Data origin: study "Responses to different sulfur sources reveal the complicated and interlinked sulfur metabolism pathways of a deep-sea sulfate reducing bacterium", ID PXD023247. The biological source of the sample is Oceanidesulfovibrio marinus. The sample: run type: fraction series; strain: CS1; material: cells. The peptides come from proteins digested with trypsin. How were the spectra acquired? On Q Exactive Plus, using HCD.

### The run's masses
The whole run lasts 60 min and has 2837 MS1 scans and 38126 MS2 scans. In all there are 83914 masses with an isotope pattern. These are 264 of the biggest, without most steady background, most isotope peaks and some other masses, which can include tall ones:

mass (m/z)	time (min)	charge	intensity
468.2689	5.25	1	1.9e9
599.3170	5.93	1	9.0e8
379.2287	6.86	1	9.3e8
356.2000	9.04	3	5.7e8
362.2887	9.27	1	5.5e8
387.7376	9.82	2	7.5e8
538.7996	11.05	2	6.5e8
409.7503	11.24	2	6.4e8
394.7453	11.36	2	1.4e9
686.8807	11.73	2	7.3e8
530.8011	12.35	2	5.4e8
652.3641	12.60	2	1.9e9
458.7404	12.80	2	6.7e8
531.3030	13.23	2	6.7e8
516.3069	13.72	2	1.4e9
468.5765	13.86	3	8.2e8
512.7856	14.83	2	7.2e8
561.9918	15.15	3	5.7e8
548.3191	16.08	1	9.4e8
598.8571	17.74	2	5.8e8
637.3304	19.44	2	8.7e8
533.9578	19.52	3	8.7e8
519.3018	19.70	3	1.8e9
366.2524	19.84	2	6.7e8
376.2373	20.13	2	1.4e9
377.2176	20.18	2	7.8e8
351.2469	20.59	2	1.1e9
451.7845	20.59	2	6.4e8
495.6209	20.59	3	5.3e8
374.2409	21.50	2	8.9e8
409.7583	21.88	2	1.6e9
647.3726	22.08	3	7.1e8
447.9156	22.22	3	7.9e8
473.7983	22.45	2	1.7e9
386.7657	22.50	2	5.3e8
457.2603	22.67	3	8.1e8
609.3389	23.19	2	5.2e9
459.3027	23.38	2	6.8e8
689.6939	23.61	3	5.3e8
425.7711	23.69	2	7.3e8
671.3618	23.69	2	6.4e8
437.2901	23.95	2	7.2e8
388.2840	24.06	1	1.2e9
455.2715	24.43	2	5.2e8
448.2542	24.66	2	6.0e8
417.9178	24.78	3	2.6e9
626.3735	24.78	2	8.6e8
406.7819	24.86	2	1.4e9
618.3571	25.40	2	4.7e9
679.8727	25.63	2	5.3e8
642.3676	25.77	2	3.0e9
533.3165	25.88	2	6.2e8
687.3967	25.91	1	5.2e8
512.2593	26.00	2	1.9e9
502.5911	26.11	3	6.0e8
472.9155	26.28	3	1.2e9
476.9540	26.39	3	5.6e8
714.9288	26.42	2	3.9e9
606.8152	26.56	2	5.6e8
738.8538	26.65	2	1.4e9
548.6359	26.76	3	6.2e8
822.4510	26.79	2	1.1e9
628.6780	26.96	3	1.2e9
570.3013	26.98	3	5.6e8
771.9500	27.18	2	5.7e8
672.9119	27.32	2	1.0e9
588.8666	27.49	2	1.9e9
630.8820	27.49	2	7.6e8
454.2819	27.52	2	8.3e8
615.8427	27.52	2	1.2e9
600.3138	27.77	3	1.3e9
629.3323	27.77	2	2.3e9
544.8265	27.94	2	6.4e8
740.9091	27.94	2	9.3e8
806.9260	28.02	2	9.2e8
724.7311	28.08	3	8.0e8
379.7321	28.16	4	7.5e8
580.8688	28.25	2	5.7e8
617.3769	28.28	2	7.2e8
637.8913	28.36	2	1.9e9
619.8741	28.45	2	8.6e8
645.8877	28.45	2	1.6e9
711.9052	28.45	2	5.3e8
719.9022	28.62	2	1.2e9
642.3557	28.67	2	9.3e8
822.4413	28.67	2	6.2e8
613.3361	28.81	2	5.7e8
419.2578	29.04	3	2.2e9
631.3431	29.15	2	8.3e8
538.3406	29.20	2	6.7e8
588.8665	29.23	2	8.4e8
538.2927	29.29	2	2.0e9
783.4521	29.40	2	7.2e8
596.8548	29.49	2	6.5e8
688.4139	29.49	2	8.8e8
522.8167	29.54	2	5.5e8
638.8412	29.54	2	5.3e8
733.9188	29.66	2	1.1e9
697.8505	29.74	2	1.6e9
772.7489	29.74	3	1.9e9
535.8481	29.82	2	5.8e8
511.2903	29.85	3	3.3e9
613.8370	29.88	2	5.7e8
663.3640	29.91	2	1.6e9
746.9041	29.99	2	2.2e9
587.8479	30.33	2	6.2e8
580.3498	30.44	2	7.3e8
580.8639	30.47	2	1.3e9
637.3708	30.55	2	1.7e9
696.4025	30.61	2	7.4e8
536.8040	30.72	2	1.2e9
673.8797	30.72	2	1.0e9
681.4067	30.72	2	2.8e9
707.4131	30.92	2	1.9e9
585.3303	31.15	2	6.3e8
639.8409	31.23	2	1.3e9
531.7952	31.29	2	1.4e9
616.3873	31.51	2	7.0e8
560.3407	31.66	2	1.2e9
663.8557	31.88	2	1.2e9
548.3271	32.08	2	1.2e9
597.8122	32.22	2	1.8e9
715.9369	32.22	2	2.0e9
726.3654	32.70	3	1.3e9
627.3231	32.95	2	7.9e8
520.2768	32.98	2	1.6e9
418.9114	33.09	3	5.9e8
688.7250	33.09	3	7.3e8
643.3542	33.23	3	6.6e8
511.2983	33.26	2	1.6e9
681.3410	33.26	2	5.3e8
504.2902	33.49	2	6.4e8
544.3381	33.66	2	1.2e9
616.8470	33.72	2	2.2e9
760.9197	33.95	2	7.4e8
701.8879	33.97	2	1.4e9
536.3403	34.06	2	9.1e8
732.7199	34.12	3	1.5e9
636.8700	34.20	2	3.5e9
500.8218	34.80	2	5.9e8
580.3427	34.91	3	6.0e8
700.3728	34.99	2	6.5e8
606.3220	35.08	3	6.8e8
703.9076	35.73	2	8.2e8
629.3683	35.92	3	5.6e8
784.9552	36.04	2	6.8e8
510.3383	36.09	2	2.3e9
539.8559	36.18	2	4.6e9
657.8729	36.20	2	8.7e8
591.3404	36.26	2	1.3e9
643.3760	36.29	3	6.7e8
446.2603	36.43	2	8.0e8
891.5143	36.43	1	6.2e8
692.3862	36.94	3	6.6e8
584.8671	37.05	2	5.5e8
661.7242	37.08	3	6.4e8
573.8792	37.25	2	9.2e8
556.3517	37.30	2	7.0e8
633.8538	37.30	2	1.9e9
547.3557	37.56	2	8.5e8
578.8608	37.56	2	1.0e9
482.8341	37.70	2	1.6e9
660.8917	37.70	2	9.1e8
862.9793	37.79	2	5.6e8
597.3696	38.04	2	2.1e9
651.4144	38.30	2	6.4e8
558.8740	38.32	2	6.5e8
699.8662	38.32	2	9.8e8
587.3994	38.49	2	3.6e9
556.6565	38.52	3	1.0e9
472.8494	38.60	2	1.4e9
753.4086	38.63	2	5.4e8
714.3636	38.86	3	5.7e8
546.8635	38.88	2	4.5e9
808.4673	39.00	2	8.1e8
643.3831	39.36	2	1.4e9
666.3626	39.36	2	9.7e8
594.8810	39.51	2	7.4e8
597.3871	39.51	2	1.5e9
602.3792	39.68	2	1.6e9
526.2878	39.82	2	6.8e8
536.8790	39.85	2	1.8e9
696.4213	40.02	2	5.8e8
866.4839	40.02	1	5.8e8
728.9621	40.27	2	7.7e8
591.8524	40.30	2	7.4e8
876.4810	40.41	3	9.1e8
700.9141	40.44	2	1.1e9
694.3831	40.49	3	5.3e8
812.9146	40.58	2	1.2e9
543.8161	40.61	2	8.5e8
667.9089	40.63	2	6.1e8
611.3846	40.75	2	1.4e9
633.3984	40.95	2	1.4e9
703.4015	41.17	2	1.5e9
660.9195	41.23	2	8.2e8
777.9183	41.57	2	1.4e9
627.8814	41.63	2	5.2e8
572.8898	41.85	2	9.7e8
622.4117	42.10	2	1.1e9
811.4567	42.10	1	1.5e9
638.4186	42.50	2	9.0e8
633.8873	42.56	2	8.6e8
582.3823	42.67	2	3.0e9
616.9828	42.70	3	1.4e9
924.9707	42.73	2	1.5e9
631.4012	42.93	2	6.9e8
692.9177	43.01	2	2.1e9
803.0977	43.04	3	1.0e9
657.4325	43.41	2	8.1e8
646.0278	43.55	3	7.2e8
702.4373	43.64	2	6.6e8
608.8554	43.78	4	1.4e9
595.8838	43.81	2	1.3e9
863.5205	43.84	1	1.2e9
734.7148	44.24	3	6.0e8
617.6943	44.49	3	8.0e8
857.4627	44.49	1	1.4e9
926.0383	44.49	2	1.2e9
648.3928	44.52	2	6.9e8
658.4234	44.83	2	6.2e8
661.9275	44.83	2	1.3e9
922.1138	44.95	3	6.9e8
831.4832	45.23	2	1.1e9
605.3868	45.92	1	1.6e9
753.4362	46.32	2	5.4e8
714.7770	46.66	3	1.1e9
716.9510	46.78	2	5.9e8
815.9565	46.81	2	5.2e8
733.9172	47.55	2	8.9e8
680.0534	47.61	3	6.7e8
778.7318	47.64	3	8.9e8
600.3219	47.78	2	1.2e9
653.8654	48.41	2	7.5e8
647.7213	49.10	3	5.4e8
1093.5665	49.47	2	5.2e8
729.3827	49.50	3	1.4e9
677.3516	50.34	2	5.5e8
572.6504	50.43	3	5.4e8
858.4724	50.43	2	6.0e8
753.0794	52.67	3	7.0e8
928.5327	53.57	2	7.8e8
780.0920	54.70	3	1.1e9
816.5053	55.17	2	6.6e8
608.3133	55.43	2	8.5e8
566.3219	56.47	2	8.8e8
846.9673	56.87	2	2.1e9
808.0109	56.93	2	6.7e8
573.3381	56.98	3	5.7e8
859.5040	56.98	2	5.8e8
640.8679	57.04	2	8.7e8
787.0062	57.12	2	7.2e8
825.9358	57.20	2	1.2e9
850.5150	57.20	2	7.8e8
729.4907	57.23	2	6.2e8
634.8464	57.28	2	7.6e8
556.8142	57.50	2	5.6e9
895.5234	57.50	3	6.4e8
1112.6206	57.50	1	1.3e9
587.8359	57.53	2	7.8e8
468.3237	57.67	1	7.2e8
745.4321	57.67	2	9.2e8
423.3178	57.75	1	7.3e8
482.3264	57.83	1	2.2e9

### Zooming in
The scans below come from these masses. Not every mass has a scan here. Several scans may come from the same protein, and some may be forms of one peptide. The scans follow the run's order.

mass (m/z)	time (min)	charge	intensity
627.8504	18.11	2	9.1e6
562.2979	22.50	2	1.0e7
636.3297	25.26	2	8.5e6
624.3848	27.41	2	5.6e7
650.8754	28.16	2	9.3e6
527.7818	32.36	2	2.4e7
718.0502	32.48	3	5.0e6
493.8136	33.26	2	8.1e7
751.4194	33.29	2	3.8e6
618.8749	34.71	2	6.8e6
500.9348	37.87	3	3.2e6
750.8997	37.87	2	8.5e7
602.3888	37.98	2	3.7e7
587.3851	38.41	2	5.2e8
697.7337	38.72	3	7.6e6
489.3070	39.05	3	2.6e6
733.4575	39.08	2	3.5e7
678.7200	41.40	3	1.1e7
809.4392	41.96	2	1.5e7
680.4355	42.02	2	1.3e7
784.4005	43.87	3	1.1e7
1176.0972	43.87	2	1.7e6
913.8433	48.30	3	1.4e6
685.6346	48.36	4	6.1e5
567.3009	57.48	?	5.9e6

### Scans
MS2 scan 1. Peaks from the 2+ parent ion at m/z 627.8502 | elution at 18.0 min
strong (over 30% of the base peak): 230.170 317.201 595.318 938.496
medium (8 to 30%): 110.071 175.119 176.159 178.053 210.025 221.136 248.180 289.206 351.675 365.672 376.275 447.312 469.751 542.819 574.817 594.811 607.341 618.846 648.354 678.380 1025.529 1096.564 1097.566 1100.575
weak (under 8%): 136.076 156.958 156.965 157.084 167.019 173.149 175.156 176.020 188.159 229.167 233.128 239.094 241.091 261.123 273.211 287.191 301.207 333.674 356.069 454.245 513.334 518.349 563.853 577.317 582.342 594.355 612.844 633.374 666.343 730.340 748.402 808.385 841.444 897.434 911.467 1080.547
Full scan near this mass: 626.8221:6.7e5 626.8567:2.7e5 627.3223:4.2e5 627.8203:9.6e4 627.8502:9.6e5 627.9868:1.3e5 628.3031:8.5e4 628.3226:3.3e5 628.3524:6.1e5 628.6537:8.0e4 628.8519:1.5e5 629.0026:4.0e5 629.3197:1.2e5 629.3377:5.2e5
Suggested sequence: (tmt)-SPYAC(cam)AK(tmt) (very high)
Peak identities: 317.20 b1, 230.17 tag ion, 938.50 y6, 289.21 a1, 376.28 y1, 447.31 y2, 678.38 y4, 469.75 y6++, 607.34 y3, 618.85 precursor-H2O++, 648.35 b4, 841.44 y5, 577.32 b3, 136.08 Imm-Y, 808.39 b5

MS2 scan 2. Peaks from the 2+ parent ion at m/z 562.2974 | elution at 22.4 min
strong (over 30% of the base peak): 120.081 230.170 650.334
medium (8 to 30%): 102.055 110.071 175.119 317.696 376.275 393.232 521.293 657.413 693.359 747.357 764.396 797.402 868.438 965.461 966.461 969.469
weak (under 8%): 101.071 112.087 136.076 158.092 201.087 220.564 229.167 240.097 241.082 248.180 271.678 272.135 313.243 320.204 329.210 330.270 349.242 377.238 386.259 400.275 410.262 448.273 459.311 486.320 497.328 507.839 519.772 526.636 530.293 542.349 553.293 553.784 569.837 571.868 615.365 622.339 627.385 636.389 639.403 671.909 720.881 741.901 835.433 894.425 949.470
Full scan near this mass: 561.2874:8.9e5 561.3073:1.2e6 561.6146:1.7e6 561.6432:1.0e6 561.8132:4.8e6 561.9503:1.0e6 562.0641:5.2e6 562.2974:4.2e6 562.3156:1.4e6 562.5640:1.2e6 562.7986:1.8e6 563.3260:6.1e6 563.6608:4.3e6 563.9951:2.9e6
Suggested sequence: (tmt)-FAMNAANR (very high)
Peak identities: 230.17 tag ion, 120.08 Imm-F, 175.12 y1, 693.36 b4, 747.36 y7, 764.40 b5, 553.78 precursor-NH3++, 835.43 b6, 377.24 b1, 158.09 y1-NH3, 448.27 b2, 349.24 a1, 272.14 y2-NH3, 553.29 precursor-H2O++, 949.47 b7, 112.09 Imm-R-NH3

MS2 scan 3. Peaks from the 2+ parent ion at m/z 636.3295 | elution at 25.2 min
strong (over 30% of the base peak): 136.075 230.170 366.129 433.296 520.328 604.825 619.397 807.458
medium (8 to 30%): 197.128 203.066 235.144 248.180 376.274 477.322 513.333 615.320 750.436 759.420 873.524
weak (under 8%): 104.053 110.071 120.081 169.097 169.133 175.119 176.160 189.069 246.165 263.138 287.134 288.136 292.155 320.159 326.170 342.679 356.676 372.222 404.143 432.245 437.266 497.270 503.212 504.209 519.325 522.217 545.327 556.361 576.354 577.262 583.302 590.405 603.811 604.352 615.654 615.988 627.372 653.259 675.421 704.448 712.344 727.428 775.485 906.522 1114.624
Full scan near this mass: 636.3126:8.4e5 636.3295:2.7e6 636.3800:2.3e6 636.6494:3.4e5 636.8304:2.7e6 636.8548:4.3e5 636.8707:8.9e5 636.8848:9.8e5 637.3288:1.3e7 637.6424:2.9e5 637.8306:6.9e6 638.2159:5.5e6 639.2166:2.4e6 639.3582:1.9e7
Suggested sequence: SDYVGMVSGK(tmt) (very high)
Peak identities: 136.08 Imm-Y, 520.33 y3, 807.46 y6, 619.40 y4, 366.13 b3, 230.17 tag ion, 433.30 y2, 376.27 y1, 750.44 y5, 235.14 YV-CO internal, 203.07 b2, 288.14 VGM internal, 522.22 b5, 263.14 YV internal, 320.16 YVG internal, 906.52 y7, 104.05 Imm-M, 189.07 GM internal, 504.21 b5-H2O, 653.26 b6

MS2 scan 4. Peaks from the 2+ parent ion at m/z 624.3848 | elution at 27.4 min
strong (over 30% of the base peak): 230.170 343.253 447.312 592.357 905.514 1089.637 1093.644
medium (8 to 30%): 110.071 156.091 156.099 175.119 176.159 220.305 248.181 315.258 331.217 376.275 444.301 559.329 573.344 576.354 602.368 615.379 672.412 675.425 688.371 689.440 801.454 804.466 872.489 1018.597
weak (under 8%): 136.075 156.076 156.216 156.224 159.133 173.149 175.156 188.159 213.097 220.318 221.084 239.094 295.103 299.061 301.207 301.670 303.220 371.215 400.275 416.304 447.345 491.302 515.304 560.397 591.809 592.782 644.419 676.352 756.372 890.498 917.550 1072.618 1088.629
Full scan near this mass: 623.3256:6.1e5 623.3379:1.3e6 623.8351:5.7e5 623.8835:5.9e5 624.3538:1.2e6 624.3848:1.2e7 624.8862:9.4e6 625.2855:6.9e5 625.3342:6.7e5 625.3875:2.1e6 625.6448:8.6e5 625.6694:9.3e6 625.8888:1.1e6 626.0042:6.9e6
Suggested sequence: (tmt)-LTEVEAK(tmt) (moderate)
Peak identities: 230.17 tag ion, 447.31 y2, 343.25 b1, 905.51 y6, 376.28 y1, 559.33 y3-NH3, 801.45 b5, 615.38 precursor-H2O++, 315.26 a1, 573.34 b3, 576.35 y3, 444.30 b2, 804.47 y5, 675.43 y4, 672.41 b4, 872.49 b6, 416.30 a2, 644.42 a4

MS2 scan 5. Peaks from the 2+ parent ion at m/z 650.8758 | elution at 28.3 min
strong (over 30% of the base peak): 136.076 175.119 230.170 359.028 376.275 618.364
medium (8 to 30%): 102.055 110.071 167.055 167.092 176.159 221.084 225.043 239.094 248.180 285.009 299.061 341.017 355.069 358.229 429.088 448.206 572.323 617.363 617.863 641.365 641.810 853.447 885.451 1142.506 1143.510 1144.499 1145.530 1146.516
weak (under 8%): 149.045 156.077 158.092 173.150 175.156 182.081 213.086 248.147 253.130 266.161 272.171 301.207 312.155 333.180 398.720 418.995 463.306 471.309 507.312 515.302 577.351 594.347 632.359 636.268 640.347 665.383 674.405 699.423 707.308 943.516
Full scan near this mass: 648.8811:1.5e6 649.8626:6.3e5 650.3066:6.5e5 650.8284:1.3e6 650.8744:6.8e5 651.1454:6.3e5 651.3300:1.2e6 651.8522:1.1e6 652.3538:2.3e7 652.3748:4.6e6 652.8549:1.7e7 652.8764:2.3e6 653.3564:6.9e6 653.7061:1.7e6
Suggested sequence: (tmt)-QLVEIANER (high)
Peak identities: 230.17 tag ion, 175.12 y1, 358.23 b1, 102.06 Imm-E, 699.42 b4, 943.52 y8, 158.09 y1-NH3, 471.31 b2

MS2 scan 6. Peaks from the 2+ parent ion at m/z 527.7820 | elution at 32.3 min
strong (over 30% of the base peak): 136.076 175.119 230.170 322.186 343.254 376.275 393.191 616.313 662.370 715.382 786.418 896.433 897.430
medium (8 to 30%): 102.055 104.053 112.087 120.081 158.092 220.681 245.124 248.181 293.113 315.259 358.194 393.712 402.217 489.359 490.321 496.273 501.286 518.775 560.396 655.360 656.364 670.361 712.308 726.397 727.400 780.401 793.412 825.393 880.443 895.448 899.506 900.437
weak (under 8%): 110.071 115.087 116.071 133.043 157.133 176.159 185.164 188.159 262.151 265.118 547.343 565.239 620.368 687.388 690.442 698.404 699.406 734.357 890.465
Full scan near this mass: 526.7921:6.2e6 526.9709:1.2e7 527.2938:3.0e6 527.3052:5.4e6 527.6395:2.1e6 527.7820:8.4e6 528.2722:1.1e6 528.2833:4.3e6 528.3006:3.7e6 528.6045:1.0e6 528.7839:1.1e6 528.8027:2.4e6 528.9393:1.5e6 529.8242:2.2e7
Suggested sequence: (tmt)-IFGDMSR (very high)
Peak identities: 393.19 y3, 662.37 b4, 175.12 y1, 230.17 tag ion, 343.25 b1, 158.09 y1-NH3, 712.31 y6, 315.26 a1, 793.41 b5, 245.12 y2-NH3, 518.78 precursor-H2O++, 104.05 Imm-M, 120.08 Imm-F, 112.09 Imm-R-NH3, 490.32 b2, 880.44 b6, 547.34 b3, 565.24 y5, 262.15 y2
Another precursor seems to contribute: (tmt)-GDVPGAYEAIK(tmt) (3+, m/z 526.64): 376.28 y1, 402.22 b2, 489.36 y2, 501.29 b3, 560.40 y3, 655.36 b5, 726.40 b6

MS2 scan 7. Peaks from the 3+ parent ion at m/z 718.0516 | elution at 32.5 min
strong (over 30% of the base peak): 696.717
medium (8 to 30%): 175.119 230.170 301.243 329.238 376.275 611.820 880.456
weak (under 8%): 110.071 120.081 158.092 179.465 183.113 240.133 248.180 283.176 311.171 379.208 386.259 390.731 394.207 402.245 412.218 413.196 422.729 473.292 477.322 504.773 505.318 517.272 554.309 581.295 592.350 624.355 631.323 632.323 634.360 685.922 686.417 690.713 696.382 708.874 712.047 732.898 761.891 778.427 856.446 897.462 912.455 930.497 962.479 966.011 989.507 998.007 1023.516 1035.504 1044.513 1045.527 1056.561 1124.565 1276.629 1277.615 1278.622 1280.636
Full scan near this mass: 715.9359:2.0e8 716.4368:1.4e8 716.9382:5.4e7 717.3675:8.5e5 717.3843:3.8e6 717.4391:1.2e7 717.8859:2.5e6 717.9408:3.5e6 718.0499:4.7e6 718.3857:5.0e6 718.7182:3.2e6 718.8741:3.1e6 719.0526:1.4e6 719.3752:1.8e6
Suggested sequence: (tmt)-VPM(ox)DRPEFTSLEEK(tmt) (high)
Peak identities: 696.72 precursor-CH4SO+++, 230.17 tag ion, 329.24 b1, 880.46 y13-CH4SO++, 301.24 a1, 376.28 y1, 912.46 y13++, 732.90 y10++, 505.32 y2, 712.05 precursor-H2O+++, 120.08 Imm-F, 422.73 b5++, 624.36 b4-CH4SO, 634.36 y3

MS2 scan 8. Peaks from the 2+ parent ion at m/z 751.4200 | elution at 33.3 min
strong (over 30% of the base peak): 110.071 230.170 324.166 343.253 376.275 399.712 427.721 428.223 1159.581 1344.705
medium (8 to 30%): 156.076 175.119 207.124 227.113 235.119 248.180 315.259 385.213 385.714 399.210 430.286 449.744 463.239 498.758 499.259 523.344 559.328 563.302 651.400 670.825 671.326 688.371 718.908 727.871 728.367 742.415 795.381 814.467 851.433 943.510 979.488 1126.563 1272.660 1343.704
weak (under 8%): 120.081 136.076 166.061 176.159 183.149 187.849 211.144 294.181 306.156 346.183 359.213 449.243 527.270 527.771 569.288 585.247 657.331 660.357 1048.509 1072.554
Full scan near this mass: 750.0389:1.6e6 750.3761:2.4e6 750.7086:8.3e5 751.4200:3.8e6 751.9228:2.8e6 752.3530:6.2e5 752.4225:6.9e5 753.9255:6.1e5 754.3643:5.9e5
Suggested sequence: (tmt)-ISEEYQFK(tmt) (very high)
Peak identities: 230.17 tag ion, 343.25 b1, 376.28 y1, 1159.58 y7, 315.26 a1, 523.34 y2, 688.37 b4, 742.42 precursor-H2O++, 814.47 y4, 559.33 b3, 430.29 b2, 943.51 y5, 979.49 b6, 851.43 b5, 651.40 y3, 1126.56 b7, 136.08 Imm-Y, 527.77 y6-H2O++, 120.08 Imm-F, 1072.55 y6

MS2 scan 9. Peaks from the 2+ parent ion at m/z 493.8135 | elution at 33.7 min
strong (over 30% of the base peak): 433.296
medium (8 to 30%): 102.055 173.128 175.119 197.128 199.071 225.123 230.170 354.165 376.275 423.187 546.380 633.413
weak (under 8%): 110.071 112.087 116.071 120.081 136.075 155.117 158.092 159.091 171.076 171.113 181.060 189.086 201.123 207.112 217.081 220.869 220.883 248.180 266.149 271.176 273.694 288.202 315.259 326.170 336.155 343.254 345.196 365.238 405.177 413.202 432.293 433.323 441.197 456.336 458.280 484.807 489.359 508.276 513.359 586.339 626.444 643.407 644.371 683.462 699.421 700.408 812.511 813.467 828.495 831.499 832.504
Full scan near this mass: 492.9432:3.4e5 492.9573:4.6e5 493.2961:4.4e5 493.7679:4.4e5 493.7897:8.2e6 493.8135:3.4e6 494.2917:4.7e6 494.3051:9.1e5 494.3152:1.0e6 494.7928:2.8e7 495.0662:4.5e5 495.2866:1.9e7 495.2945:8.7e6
Suggested sequence: (tmt)-LIGLGER (moderate)
Peak identities: 175.12 y1, 102.06 Imm-E, 230.17 tag ion, 158.09 y1-NH3, 343.25 b1, 812.51 b6, 513.36 b3, 644.37 y6, 266.15 y5++, 683.46 b5, 112.09 Imm-R-NH3, 626.44 b4, 315.26 a1, 456.34 b2, 484.81 precursor-H2O++

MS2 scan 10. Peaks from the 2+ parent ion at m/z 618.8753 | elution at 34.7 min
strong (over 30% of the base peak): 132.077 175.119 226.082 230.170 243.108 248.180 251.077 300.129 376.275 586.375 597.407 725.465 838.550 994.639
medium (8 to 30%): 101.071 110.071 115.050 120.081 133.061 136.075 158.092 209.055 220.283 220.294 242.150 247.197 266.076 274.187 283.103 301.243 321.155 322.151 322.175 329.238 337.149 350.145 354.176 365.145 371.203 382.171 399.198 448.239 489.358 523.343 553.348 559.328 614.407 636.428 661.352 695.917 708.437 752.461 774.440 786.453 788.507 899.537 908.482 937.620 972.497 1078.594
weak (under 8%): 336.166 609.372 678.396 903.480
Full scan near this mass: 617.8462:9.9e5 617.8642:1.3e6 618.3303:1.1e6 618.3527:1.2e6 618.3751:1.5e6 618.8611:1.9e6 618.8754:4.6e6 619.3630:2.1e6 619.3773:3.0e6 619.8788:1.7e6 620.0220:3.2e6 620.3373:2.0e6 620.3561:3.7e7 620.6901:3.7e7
Suggested sequence: NQGVLQPILVR (very high)
Peak identities: 597.41 y5, 243.11 b2, 838.55 y7, 994.64 y9, 175.12 y1, 300.13 b3, 226.08 b2-NH3, 725.47 y6, 283.10 b3-NH3, 399.20 b4, 937.62 y8, 371.20 a4, 708.44 y6-NH3, 158.09 y1-NH3, 274.19 y2, 382.17 b4-NH3, 242.15 LQ internal, 101.07 Imm-Q

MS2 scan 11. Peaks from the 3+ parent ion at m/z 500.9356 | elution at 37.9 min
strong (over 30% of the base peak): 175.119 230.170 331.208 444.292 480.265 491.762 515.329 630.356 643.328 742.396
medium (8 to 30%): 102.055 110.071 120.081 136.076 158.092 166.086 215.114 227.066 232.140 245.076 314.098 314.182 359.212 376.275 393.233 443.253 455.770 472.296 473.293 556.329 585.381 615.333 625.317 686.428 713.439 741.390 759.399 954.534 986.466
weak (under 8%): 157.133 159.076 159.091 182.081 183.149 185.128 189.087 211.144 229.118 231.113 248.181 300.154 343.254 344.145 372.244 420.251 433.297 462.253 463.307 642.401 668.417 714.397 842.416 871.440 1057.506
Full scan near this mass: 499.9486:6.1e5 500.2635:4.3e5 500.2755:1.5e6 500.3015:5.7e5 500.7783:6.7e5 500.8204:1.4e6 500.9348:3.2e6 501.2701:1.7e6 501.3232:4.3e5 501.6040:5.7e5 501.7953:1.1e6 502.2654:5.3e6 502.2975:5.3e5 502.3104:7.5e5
Suggested sequence: (tmt)-YSYVEDAIVGR (very high)
Peak identities: 643.33 b3, 331.21 y3, 444.29 y4, 742.40 b4, 175.12 y1, 515.33 y5, 630.36 y6, 230.17 tag ion, 480.27 b2, 232.14 y2, 136.08 Imm-Y, 759.40 y7, 102.06 Imm-E, 615.33 a3, 986.47 b6, 741.39 y7-H2O, 227.07 ED-H2O internal, 625.32 b3-H2O, 158.09 y1-NH3, 245.08 ED internal, 215.11 y2-NH3, 393.23 b1, 314.18 y3-NH3, 871.44 b5, 1057.51 b7, 300.15 DAI internal, 157.13 AI-CO internal, 714.40 a4, 462.25 b2-H2O, 229.12 VE internal, 344.15 VED internal, 185.13 AI internal

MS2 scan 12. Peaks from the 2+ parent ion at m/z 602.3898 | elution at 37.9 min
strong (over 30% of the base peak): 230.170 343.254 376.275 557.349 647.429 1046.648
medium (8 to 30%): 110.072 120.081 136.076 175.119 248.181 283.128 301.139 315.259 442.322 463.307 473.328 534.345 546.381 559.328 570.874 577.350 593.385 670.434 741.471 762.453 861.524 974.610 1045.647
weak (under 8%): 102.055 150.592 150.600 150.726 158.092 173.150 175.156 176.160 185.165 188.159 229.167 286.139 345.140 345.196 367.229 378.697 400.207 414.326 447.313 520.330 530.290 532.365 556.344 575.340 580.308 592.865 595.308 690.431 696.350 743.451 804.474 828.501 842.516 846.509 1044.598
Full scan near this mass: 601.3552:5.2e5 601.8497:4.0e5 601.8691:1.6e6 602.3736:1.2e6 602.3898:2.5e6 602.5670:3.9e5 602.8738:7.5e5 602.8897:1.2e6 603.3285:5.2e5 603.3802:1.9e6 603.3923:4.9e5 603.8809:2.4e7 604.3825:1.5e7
Suggested sequence: (tmt)-LVDLASK(tmt) (very high)
Peak identities: 230.17 tag ion, 557.35 b3, 343.25 b1, 647.43 y4, 376.28 y1, 861.52 y6, 463.31 y2, 442.32 b2, 762.45 y5, 315.26 a1, 534.35 y3, 670.43 b4, 741.47 b5, 593.39 precursor-H2O++, 828.50 b6, 414.33 a2

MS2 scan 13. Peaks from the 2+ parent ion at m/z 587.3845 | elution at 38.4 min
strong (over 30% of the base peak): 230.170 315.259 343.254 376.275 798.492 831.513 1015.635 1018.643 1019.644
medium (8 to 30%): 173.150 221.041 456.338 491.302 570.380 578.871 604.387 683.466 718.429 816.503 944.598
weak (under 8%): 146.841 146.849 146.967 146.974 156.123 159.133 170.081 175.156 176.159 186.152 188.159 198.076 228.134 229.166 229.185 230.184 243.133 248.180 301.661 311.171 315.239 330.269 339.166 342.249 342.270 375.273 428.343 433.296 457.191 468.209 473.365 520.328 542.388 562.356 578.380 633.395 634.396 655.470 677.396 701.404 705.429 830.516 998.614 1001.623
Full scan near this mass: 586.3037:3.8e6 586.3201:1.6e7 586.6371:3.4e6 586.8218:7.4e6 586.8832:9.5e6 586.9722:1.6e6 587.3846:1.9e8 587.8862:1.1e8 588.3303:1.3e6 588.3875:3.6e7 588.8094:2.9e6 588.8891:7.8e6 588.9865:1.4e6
Suggested sequence: no reliable match

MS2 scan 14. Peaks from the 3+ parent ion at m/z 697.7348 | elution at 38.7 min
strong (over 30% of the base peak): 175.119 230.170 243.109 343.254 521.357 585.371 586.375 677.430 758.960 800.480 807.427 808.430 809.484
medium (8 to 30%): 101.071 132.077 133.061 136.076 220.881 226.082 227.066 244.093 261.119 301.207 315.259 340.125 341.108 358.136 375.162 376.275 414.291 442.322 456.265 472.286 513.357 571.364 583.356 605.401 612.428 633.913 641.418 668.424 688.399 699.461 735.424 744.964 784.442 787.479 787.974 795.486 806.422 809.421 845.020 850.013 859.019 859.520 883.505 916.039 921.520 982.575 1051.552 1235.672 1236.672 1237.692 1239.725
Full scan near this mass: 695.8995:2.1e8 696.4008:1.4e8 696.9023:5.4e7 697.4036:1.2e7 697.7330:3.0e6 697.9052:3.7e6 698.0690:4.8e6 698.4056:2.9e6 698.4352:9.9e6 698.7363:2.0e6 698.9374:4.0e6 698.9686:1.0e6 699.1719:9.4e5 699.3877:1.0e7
Suggested sequence: (tmt)-LVEIK(tmt)PAGSYTVNQN (very high)
Peak identities: 521.36 b5++, 230.17 tag ion, 809.48 b11++, 243.11 y2-H2O, 758.96 b10++, 800.48 b11-H2O++, 343.25 b1, 677.43 b9++, 136.08 Imm-Y, 244.09 y2-NH3, 916.04 b13++, 133.06 y1, 859.52 b12++ isotope, 315.26 a1, 859.02 b12++, 261.12 y2, 358.14 y3-NH3, 605.40 b7++, 442.32 b2, 850.01 b12-H2O++, 375.16 y3, 668.42 b9-H2O++, 633.91 b8++, 571.36 b3, 699.46 VEIK(tmt) internal, 101.07 Imm-Q

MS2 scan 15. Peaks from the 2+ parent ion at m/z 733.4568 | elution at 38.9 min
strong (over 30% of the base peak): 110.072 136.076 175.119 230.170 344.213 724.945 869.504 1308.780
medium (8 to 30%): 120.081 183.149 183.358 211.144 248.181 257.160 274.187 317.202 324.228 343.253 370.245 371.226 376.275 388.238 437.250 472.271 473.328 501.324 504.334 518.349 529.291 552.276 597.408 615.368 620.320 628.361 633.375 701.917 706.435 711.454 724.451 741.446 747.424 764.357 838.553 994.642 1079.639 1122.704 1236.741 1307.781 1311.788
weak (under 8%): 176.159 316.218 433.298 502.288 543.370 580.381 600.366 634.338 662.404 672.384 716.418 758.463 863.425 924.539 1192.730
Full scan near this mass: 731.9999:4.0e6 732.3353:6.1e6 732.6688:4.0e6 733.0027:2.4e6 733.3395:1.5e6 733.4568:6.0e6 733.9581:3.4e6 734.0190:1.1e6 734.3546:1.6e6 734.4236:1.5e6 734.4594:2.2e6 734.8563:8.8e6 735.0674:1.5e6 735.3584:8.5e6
Compared with scan 10, this peptide measures about 229.16 Da heavier. Shared peaks include that scan's y1, y2, y5, y7 and y9. Shifted by that mass: that scan's b2 to 472.27, b3 to 529.29, b4 to 628.36.
Suggested sequence: (tmt)-NQGVLQPILVR (very high)
Peak identities: 175.12 y1, 230.17 tag ion, 724.95 precursor-NH3++, 869.50 b6, 344.21 b1, 628.36 b4, 741.45 b5, 597.41 y5, 994.64 y9, 472.27 b2, 274.19 y2, 183.15 PI-CO internal, 838.55 y7, 724.45 precursor-H2O++, 370.25 y3-NH3, 211.14 PI internal, 1122.70 y10, 257.16 y2-NH3, 324.23 PIL internal, 529.29 b3, 1079.64 b8, 1192.73 b9, 316.22 a1, 580.38 y5-NH3, 600.37 a4

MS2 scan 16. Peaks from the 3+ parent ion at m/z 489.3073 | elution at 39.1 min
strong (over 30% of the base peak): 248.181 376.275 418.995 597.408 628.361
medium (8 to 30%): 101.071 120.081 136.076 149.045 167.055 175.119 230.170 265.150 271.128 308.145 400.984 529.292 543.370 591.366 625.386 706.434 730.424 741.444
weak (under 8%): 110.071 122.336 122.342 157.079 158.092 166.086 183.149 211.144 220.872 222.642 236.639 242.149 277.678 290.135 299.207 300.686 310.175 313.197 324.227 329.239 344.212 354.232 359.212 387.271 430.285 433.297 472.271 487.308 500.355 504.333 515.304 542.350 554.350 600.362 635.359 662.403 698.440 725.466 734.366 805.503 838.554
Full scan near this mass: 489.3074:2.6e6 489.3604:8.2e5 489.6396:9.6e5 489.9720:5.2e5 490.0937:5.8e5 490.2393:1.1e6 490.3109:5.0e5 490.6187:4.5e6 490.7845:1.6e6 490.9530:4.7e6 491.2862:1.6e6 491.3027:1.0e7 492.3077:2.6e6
Same neutral mass as scan 15, in a different charge state and at about the same time. Shared peaks include scan 15's b1, b2, b3, b4, b5, y1, y5 and y7.
Suggested sequence: (tmt)-NQGVLQPILVR (very high)
Peak identities: 597.41 y5, 628.36 b4, 529.29 b3, 230.17 tag ion, 175.12 y1, 741.44 b5, 101.07 Imm-Q, 600.36 a4, 387.27 y3, 299.21 y5++, 725.47 y6, 500.36 y4, 324.23 PIL internal, 838.55 y7, 472.27 b2, 158.09 y1-NH3, 344.21 b1

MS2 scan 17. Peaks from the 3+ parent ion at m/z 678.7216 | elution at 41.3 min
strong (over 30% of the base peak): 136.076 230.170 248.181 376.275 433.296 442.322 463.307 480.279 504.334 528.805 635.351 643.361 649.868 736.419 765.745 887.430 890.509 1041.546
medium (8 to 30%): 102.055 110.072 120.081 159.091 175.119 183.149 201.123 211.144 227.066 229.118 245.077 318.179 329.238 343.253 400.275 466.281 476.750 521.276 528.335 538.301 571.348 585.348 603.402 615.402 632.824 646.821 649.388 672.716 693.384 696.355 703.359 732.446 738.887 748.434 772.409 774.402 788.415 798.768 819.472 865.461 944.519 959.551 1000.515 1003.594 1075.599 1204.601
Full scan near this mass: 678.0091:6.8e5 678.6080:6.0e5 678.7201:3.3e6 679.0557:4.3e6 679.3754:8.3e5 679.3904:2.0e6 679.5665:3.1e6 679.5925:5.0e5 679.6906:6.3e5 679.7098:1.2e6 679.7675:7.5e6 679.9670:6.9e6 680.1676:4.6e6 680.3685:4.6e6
Suggested sequence: (tmt)-RYPAIEPLESWSK(tmt) (very high)
Peak identities: 136.08 Imm-Y, 463.31 y2, 480.28 b6++, 376.28 y1, 230.17 tag ion, 736.42 y4, 649.87 b9++, 528.81 b7++, 102.06 Imm-E, 865.46 y5, 959.55 b6, 649.39 y3, 585.35 b8++, 159.09 Imm-W, 1075.60 y7, 538.30 y7++, 693.38 b10++, 672.72 precursor-H2O+++

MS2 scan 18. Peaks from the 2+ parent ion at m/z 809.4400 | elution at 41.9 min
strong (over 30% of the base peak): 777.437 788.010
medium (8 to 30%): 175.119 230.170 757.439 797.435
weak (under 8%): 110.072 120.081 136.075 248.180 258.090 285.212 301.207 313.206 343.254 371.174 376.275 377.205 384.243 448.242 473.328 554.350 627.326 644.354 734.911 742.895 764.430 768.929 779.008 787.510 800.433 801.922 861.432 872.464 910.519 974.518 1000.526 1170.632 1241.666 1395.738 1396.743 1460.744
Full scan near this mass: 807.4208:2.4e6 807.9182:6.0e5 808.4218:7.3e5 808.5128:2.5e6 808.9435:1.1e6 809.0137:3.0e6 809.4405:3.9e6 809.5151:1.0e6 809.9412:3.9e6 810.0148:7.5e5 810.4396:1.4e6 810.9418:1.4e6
Suggested sequence: (tmt)-M(ox)AGLQDIPC(cam)LVR (very high)
Peak identities: 777.44 precursor-CH4SO++, 757.44 y6, 797.44 b6-CH4SO, 230.17 tag ion, 175.12 y1, 861.43 b6, 644.35 y5, 910.52 b7-CH4SO, 377.21 b1, 1241.67 y11, 627.33 y5-NH3, 1170.63 y10, 800.43 precursor-H2O++, 974.52 b7, 371.17 IPC(cam) internal, 554.35 b4-CH4SO, 384.24 b2-CH4SO, 1000.53 y8, 448.24 b2, 872.46 y7

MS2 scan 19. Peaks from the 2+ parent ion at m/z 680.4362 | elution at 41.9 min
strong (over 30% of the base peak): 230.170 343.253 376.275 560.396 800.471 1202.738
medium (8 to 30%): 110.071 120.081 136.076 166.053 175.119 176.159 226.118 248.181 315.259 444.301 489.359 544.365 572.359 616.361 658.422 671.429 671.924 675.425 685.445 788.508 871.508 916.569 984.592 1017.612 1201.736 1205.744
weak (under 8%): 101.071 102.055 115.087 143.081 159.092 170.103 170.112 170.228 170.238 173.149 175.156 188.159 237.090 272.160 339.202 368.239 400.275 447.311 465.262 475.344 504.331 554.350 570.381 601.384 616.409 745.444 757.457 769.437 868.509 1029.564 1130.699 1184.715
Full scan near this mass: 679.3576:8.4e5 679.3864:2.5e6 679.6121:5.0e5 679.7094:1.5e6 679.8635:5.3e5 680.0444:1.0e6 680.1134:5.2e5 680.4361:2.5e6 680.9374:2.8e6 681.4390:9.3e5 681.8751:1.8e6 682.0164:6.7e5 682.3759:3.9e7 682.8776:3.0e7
Suggested sequence: (tmt)-LTQLDALK(tmt) (very high)
Peak identities: 230.17 tag ion, 376.28 y1, 560.40 y3, 343.25 b1, 800.47 b5, 1017.61 y7, 315.26 a1, 572.36 b3, 444.30 b2, 675.43 y4, 671.92 precursor-NH3++, 671.43 precursor-H2O++, 489.36 y2, 788.51 y5, 544.37 a3, 984.59 b7, 871.51 b6, 685.45 b4, 916.57 y6, 101.07 Imm-Q, 554.35 b3-H2O

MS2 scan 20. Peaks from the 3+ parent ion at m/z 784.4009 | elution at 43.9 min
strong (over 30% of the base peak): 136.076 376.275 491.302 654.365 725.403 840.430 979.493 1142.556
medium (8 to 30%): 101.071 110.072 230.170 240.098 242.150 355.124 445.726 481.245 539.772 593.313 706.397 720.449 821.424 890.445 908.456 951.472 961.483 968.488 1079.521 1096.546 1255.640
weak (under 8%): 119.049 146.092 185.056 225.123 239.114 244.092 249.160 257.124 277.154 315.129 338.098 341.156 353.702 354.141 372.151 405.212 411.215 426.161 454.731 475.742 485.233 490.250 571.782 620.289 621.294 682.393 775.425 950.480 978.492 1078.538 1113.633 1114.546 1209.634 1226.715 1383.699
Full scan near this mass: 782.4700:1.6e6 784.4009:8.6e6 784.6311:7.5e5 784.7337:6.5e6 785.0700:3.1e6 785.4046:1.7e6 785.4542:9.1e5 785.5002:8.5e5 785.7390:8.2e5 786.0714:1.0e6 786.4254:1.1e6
Suggested sequence: (tmt)-SEFLDSAYLQQDAYDK(tmt) (very high)
Peak identities: 136.08 Imm-Y, 979.49 b7, 376.28 y1, 491.30 y2, 1142.56 b8, 654.37 y3, 840.43 y5, 725.40 y4, 821.42 b5, 230.17 tag ion, 968.49 y6, 242.15 LQ internal, 908.46 b6, 1255.64 b9, 593.31 b3, 890.45 b6-H2O, 706.40 b4, 961.48 b7-H2O, 1096.55 y7, 101.07 Imm-Q, 539.77 y7-H2O++, 1079.52 y7-NH3, 257.12 QQ internal, 249.16 YL-CO internal, 372.15 QQD internal, 244.09 QD internal, 475.74 y6-H2O++, 277.15 YL internal, 315.13 QDA internal, 1383.70 b10, 950.48 y6-H2O, 405.21 YLQ internal, 485.23 LQQD internal, 1209.63 y8, 1078.54 y7-H2O

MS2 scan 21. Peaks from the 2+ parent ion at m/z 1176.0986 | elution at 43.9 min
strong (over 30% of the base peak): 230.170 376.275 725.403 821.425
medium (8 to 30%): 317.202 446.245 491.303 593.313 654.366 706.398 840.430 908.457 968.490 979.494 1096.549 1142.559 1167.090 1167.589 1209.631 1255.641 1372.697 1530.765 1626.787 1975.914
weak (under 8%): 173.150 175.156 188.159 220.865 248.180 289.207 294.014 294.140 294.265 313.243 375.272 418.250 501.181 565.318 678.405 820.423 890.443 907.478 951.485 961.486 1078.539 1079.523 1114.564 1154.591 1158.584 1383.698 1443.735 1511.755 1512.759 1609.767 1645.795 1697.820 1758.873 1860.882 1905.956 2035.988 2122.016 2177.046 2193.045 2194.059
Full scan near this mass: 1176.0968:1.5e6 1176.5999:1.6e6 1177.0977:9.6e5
Same neutral mass as scan 20, in a different charge state and at about the same time. The peaks in common include scan 20's y1, y2, y3, y4, y5, y6, y7 and y8.
Suggested sequence: (tmt)-SEFLDSAYLQQDAYDK(tmt) (very high)
Peak identities: 376.28 y1, 821.43 b5, 725.40 y4, 230.17 tag ion, 1167.59 precursor-NH3++, 1530.77 y11, 446.25 b2, 593.31 b3, 979.49 b7, 1142.56 b8, 706.40 b4, 491.30 y2, 1167.09 precursor-H2O++, 1255.64 b9, 1626.79 b12, 654.37 y3, 1096.55 y7, 908.46 b6, 1209.63 y8, 1372.70 y9, 840.43 y5, 1975.91 b15, 968.49 y6, 317.20 b1, 1383.70 b10, 1443.74 y10, 1645.80 y12, 565.32 a3, 1079.52 y7-NH3, 418.25 a2, 1905.96 y14, 961.49 b7-H2O, 678.41 a4, 1697.82 b13, 1512.76 y11-H2O, 1758.87 y13, 1511.76 b11, 1860.88 b14, 289.21 a1, 1114.56 a8, 890.44 b6-H2O, 1078.54 y7-H2O, 1609.77 b12-NH3

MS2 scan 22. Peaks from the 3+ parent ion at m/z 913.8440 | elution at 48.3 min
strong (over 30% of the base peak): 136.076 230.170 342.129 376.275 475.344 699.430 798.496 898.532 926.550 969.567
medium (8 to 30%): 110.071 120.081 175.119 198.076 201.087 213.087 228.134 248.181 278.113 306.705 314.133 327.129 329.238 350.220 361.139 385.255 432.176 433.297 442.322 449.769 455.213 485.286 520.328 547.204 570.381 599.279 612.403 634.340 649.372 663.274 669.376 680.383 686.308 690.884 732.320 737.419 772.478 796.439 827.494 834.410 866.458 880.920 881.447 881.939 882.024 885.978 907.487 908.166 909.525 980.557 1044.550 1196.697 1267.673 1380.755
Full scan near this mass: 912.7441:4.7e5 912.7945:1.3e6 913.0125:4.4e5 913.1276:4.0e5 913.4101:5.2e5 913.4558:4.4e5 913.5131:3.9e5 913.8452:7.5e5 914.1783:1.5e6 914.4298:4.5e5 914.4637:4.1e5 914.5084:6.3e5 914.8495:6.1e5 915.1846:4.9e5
Suggested sequence: (tmt)-VIQEVQPDELYNLAAQSHVK(tmt) (very high)
Peak identities: 926.55 b6, 376.28 y1, 342.13 PDE internal, 699.43 b4, 898.53 y6, 969.57 y7, 136.08 Imm-Y, 230.17 tag ion, 798.50 b5, 475.34 y2, 612.40 y3, 827.49 y5, 455.21 PDEL internal, 449.77 y6++, 213.09 PD internal, 908.17 precursor-NH3+++, 442.32 b2, 1267.67 b9, 485.29 y7++, 909.53 b6-NH3, 306.71 y3++, 329.24 b1, 1380.76 b10, 907.49 y14++, 570.38 b3, 350.22 y4++, 1196.70 y9, 110.07 Imm-H, 732.32 PDELYN internal, 278.11 YN internal, 228.13 VQ internal, 680.38 y10++

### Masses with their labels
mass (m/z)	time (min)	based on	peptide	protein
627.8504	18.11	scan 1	(tmt)-SPYAC(cam)AK(tmt)	gmd
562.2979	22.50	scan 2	(tmt)-FAMNAANR	Serine/threonine-protein phosphatase (A0A6P1ZGJ1)
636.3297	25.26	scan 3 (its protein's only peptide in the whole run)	SDYVGMVSGK(tmt)	Flavin reductase family protein (A0A6P1ZL31) (rests on one peptide)
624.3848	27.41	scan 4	(tmt)-LTEVEAK(tmt) (uncertain)	-
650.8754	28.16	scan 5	(tmt)-QLVEIANER	Serine/threonine-protein phosphatase (A0A6P1ZGJ1)
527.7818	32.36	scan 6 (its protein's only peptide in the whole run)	(tmt)-IFGDMSR	hemA (rests on one peptide)
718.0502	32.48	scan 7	(tmt)-VPM(ox)DRPEFTSLEEK(tmt)	atpA
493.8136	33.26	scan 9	(tmt)-LIGLGER (uncertain)	histidine kinase (A0A6P1ZEX1), if the peptide is right
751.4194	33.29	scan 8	(tmt)-ISEEYQFK(tmt)	Chromosome partitioning protein ParB (A0A6P1ZJU7)
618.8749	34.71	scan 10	NQGVLQPILVR	Chromosome partitioning protein ParB (A0A6P1ZJU7)
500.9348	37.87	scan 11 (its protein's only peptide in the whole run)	(tmt)-YSYVEDAIVGR	DUF883 domain-containing protein (A0ABX6NC45) (rests on one peptide)
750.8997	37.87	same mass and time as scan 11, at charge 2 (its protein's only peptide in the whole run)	(tmt)-YSYVEDAIVGR	DUF883 domain-containing protein (A0ABX6NC45) (rests on one peptide)
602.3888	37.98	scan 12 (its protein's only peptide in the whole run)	(tmt)-LVDLASK(tmt)	GIY-YIG nuclease family protein (A0ABX6NEX2) (rests on one peptide)
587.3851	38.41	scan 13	unlabelled	-
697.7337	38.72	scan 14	(tmt)-LVEIK(tmt)PAGSYTVNQN	atpA
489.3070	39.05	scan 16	(tmt)-NQGVLQPILVR	Chromosome partitioning protein ParB (A0A6P1ZJU7)
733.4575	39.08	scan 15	(tmt)-NQGVLQPILVR	Chromosome partitioning protein ParB (A0A6P1ZJU7)
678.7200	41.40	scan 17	(tmt)-RYPAIEPLESWSK(tmt)	atpA
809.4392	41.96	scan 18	(tmt)-M(ox)AGLQDIPC(cam)LVR	Chromosome partitioning protein ParB (A0A6P1ZJU7)
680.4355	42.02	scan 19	(tmt)-LTQLDALK(tmt)	histidine kinase (A0A6P1ZEX1)
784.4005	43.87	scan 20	(tmt)-SEFLDSAYLQQDAYDK(tmt)	atpA
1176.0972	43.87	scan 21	(tmt)-SEFLDSAYLQQDAYDK(tmt)	atpA
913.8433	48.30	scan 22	(tmt)-VIQEVQPDELYNLAAQSHVK(tmt)	gmd
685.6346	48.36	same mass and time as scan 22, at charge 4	(tmt)-VIQEVQPDELYNLAAQSHVK(tmt)	gmd
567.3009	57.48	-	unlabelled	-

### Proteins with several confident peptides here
- Scans 1 and 22: 2 peptides of GDP-mannose 4,6-dehydratase (gmd, A0A6P1ZH43). These scans cover residues 73-92 and 154-160 of its 381 residues.
- Scans 2 and 5: 2 peptides of Serine/threonine-protein phosphatase (DQK91_09485, A0A6P1ZGJ1). These scans cover residues 75-82 and 214-222 of its 236 residues.
- Scans 7, 14, 17, 20 and 21: 4 peptides of V-type ATP synthase alpha chain (atpA, A0ABX6NM12). These scans cover residues 214-228, 480-492, 538-553 and 603-616 of its 646 residues.
- Scans 8, 10, 15, 16 and 18: 3 peptides of Chromosome partitioning protein ParB (DQK91_04125, A0A6P1ZJU7). These scans cover residues 61-71, 95-106 and 264-271 of its 303 residues.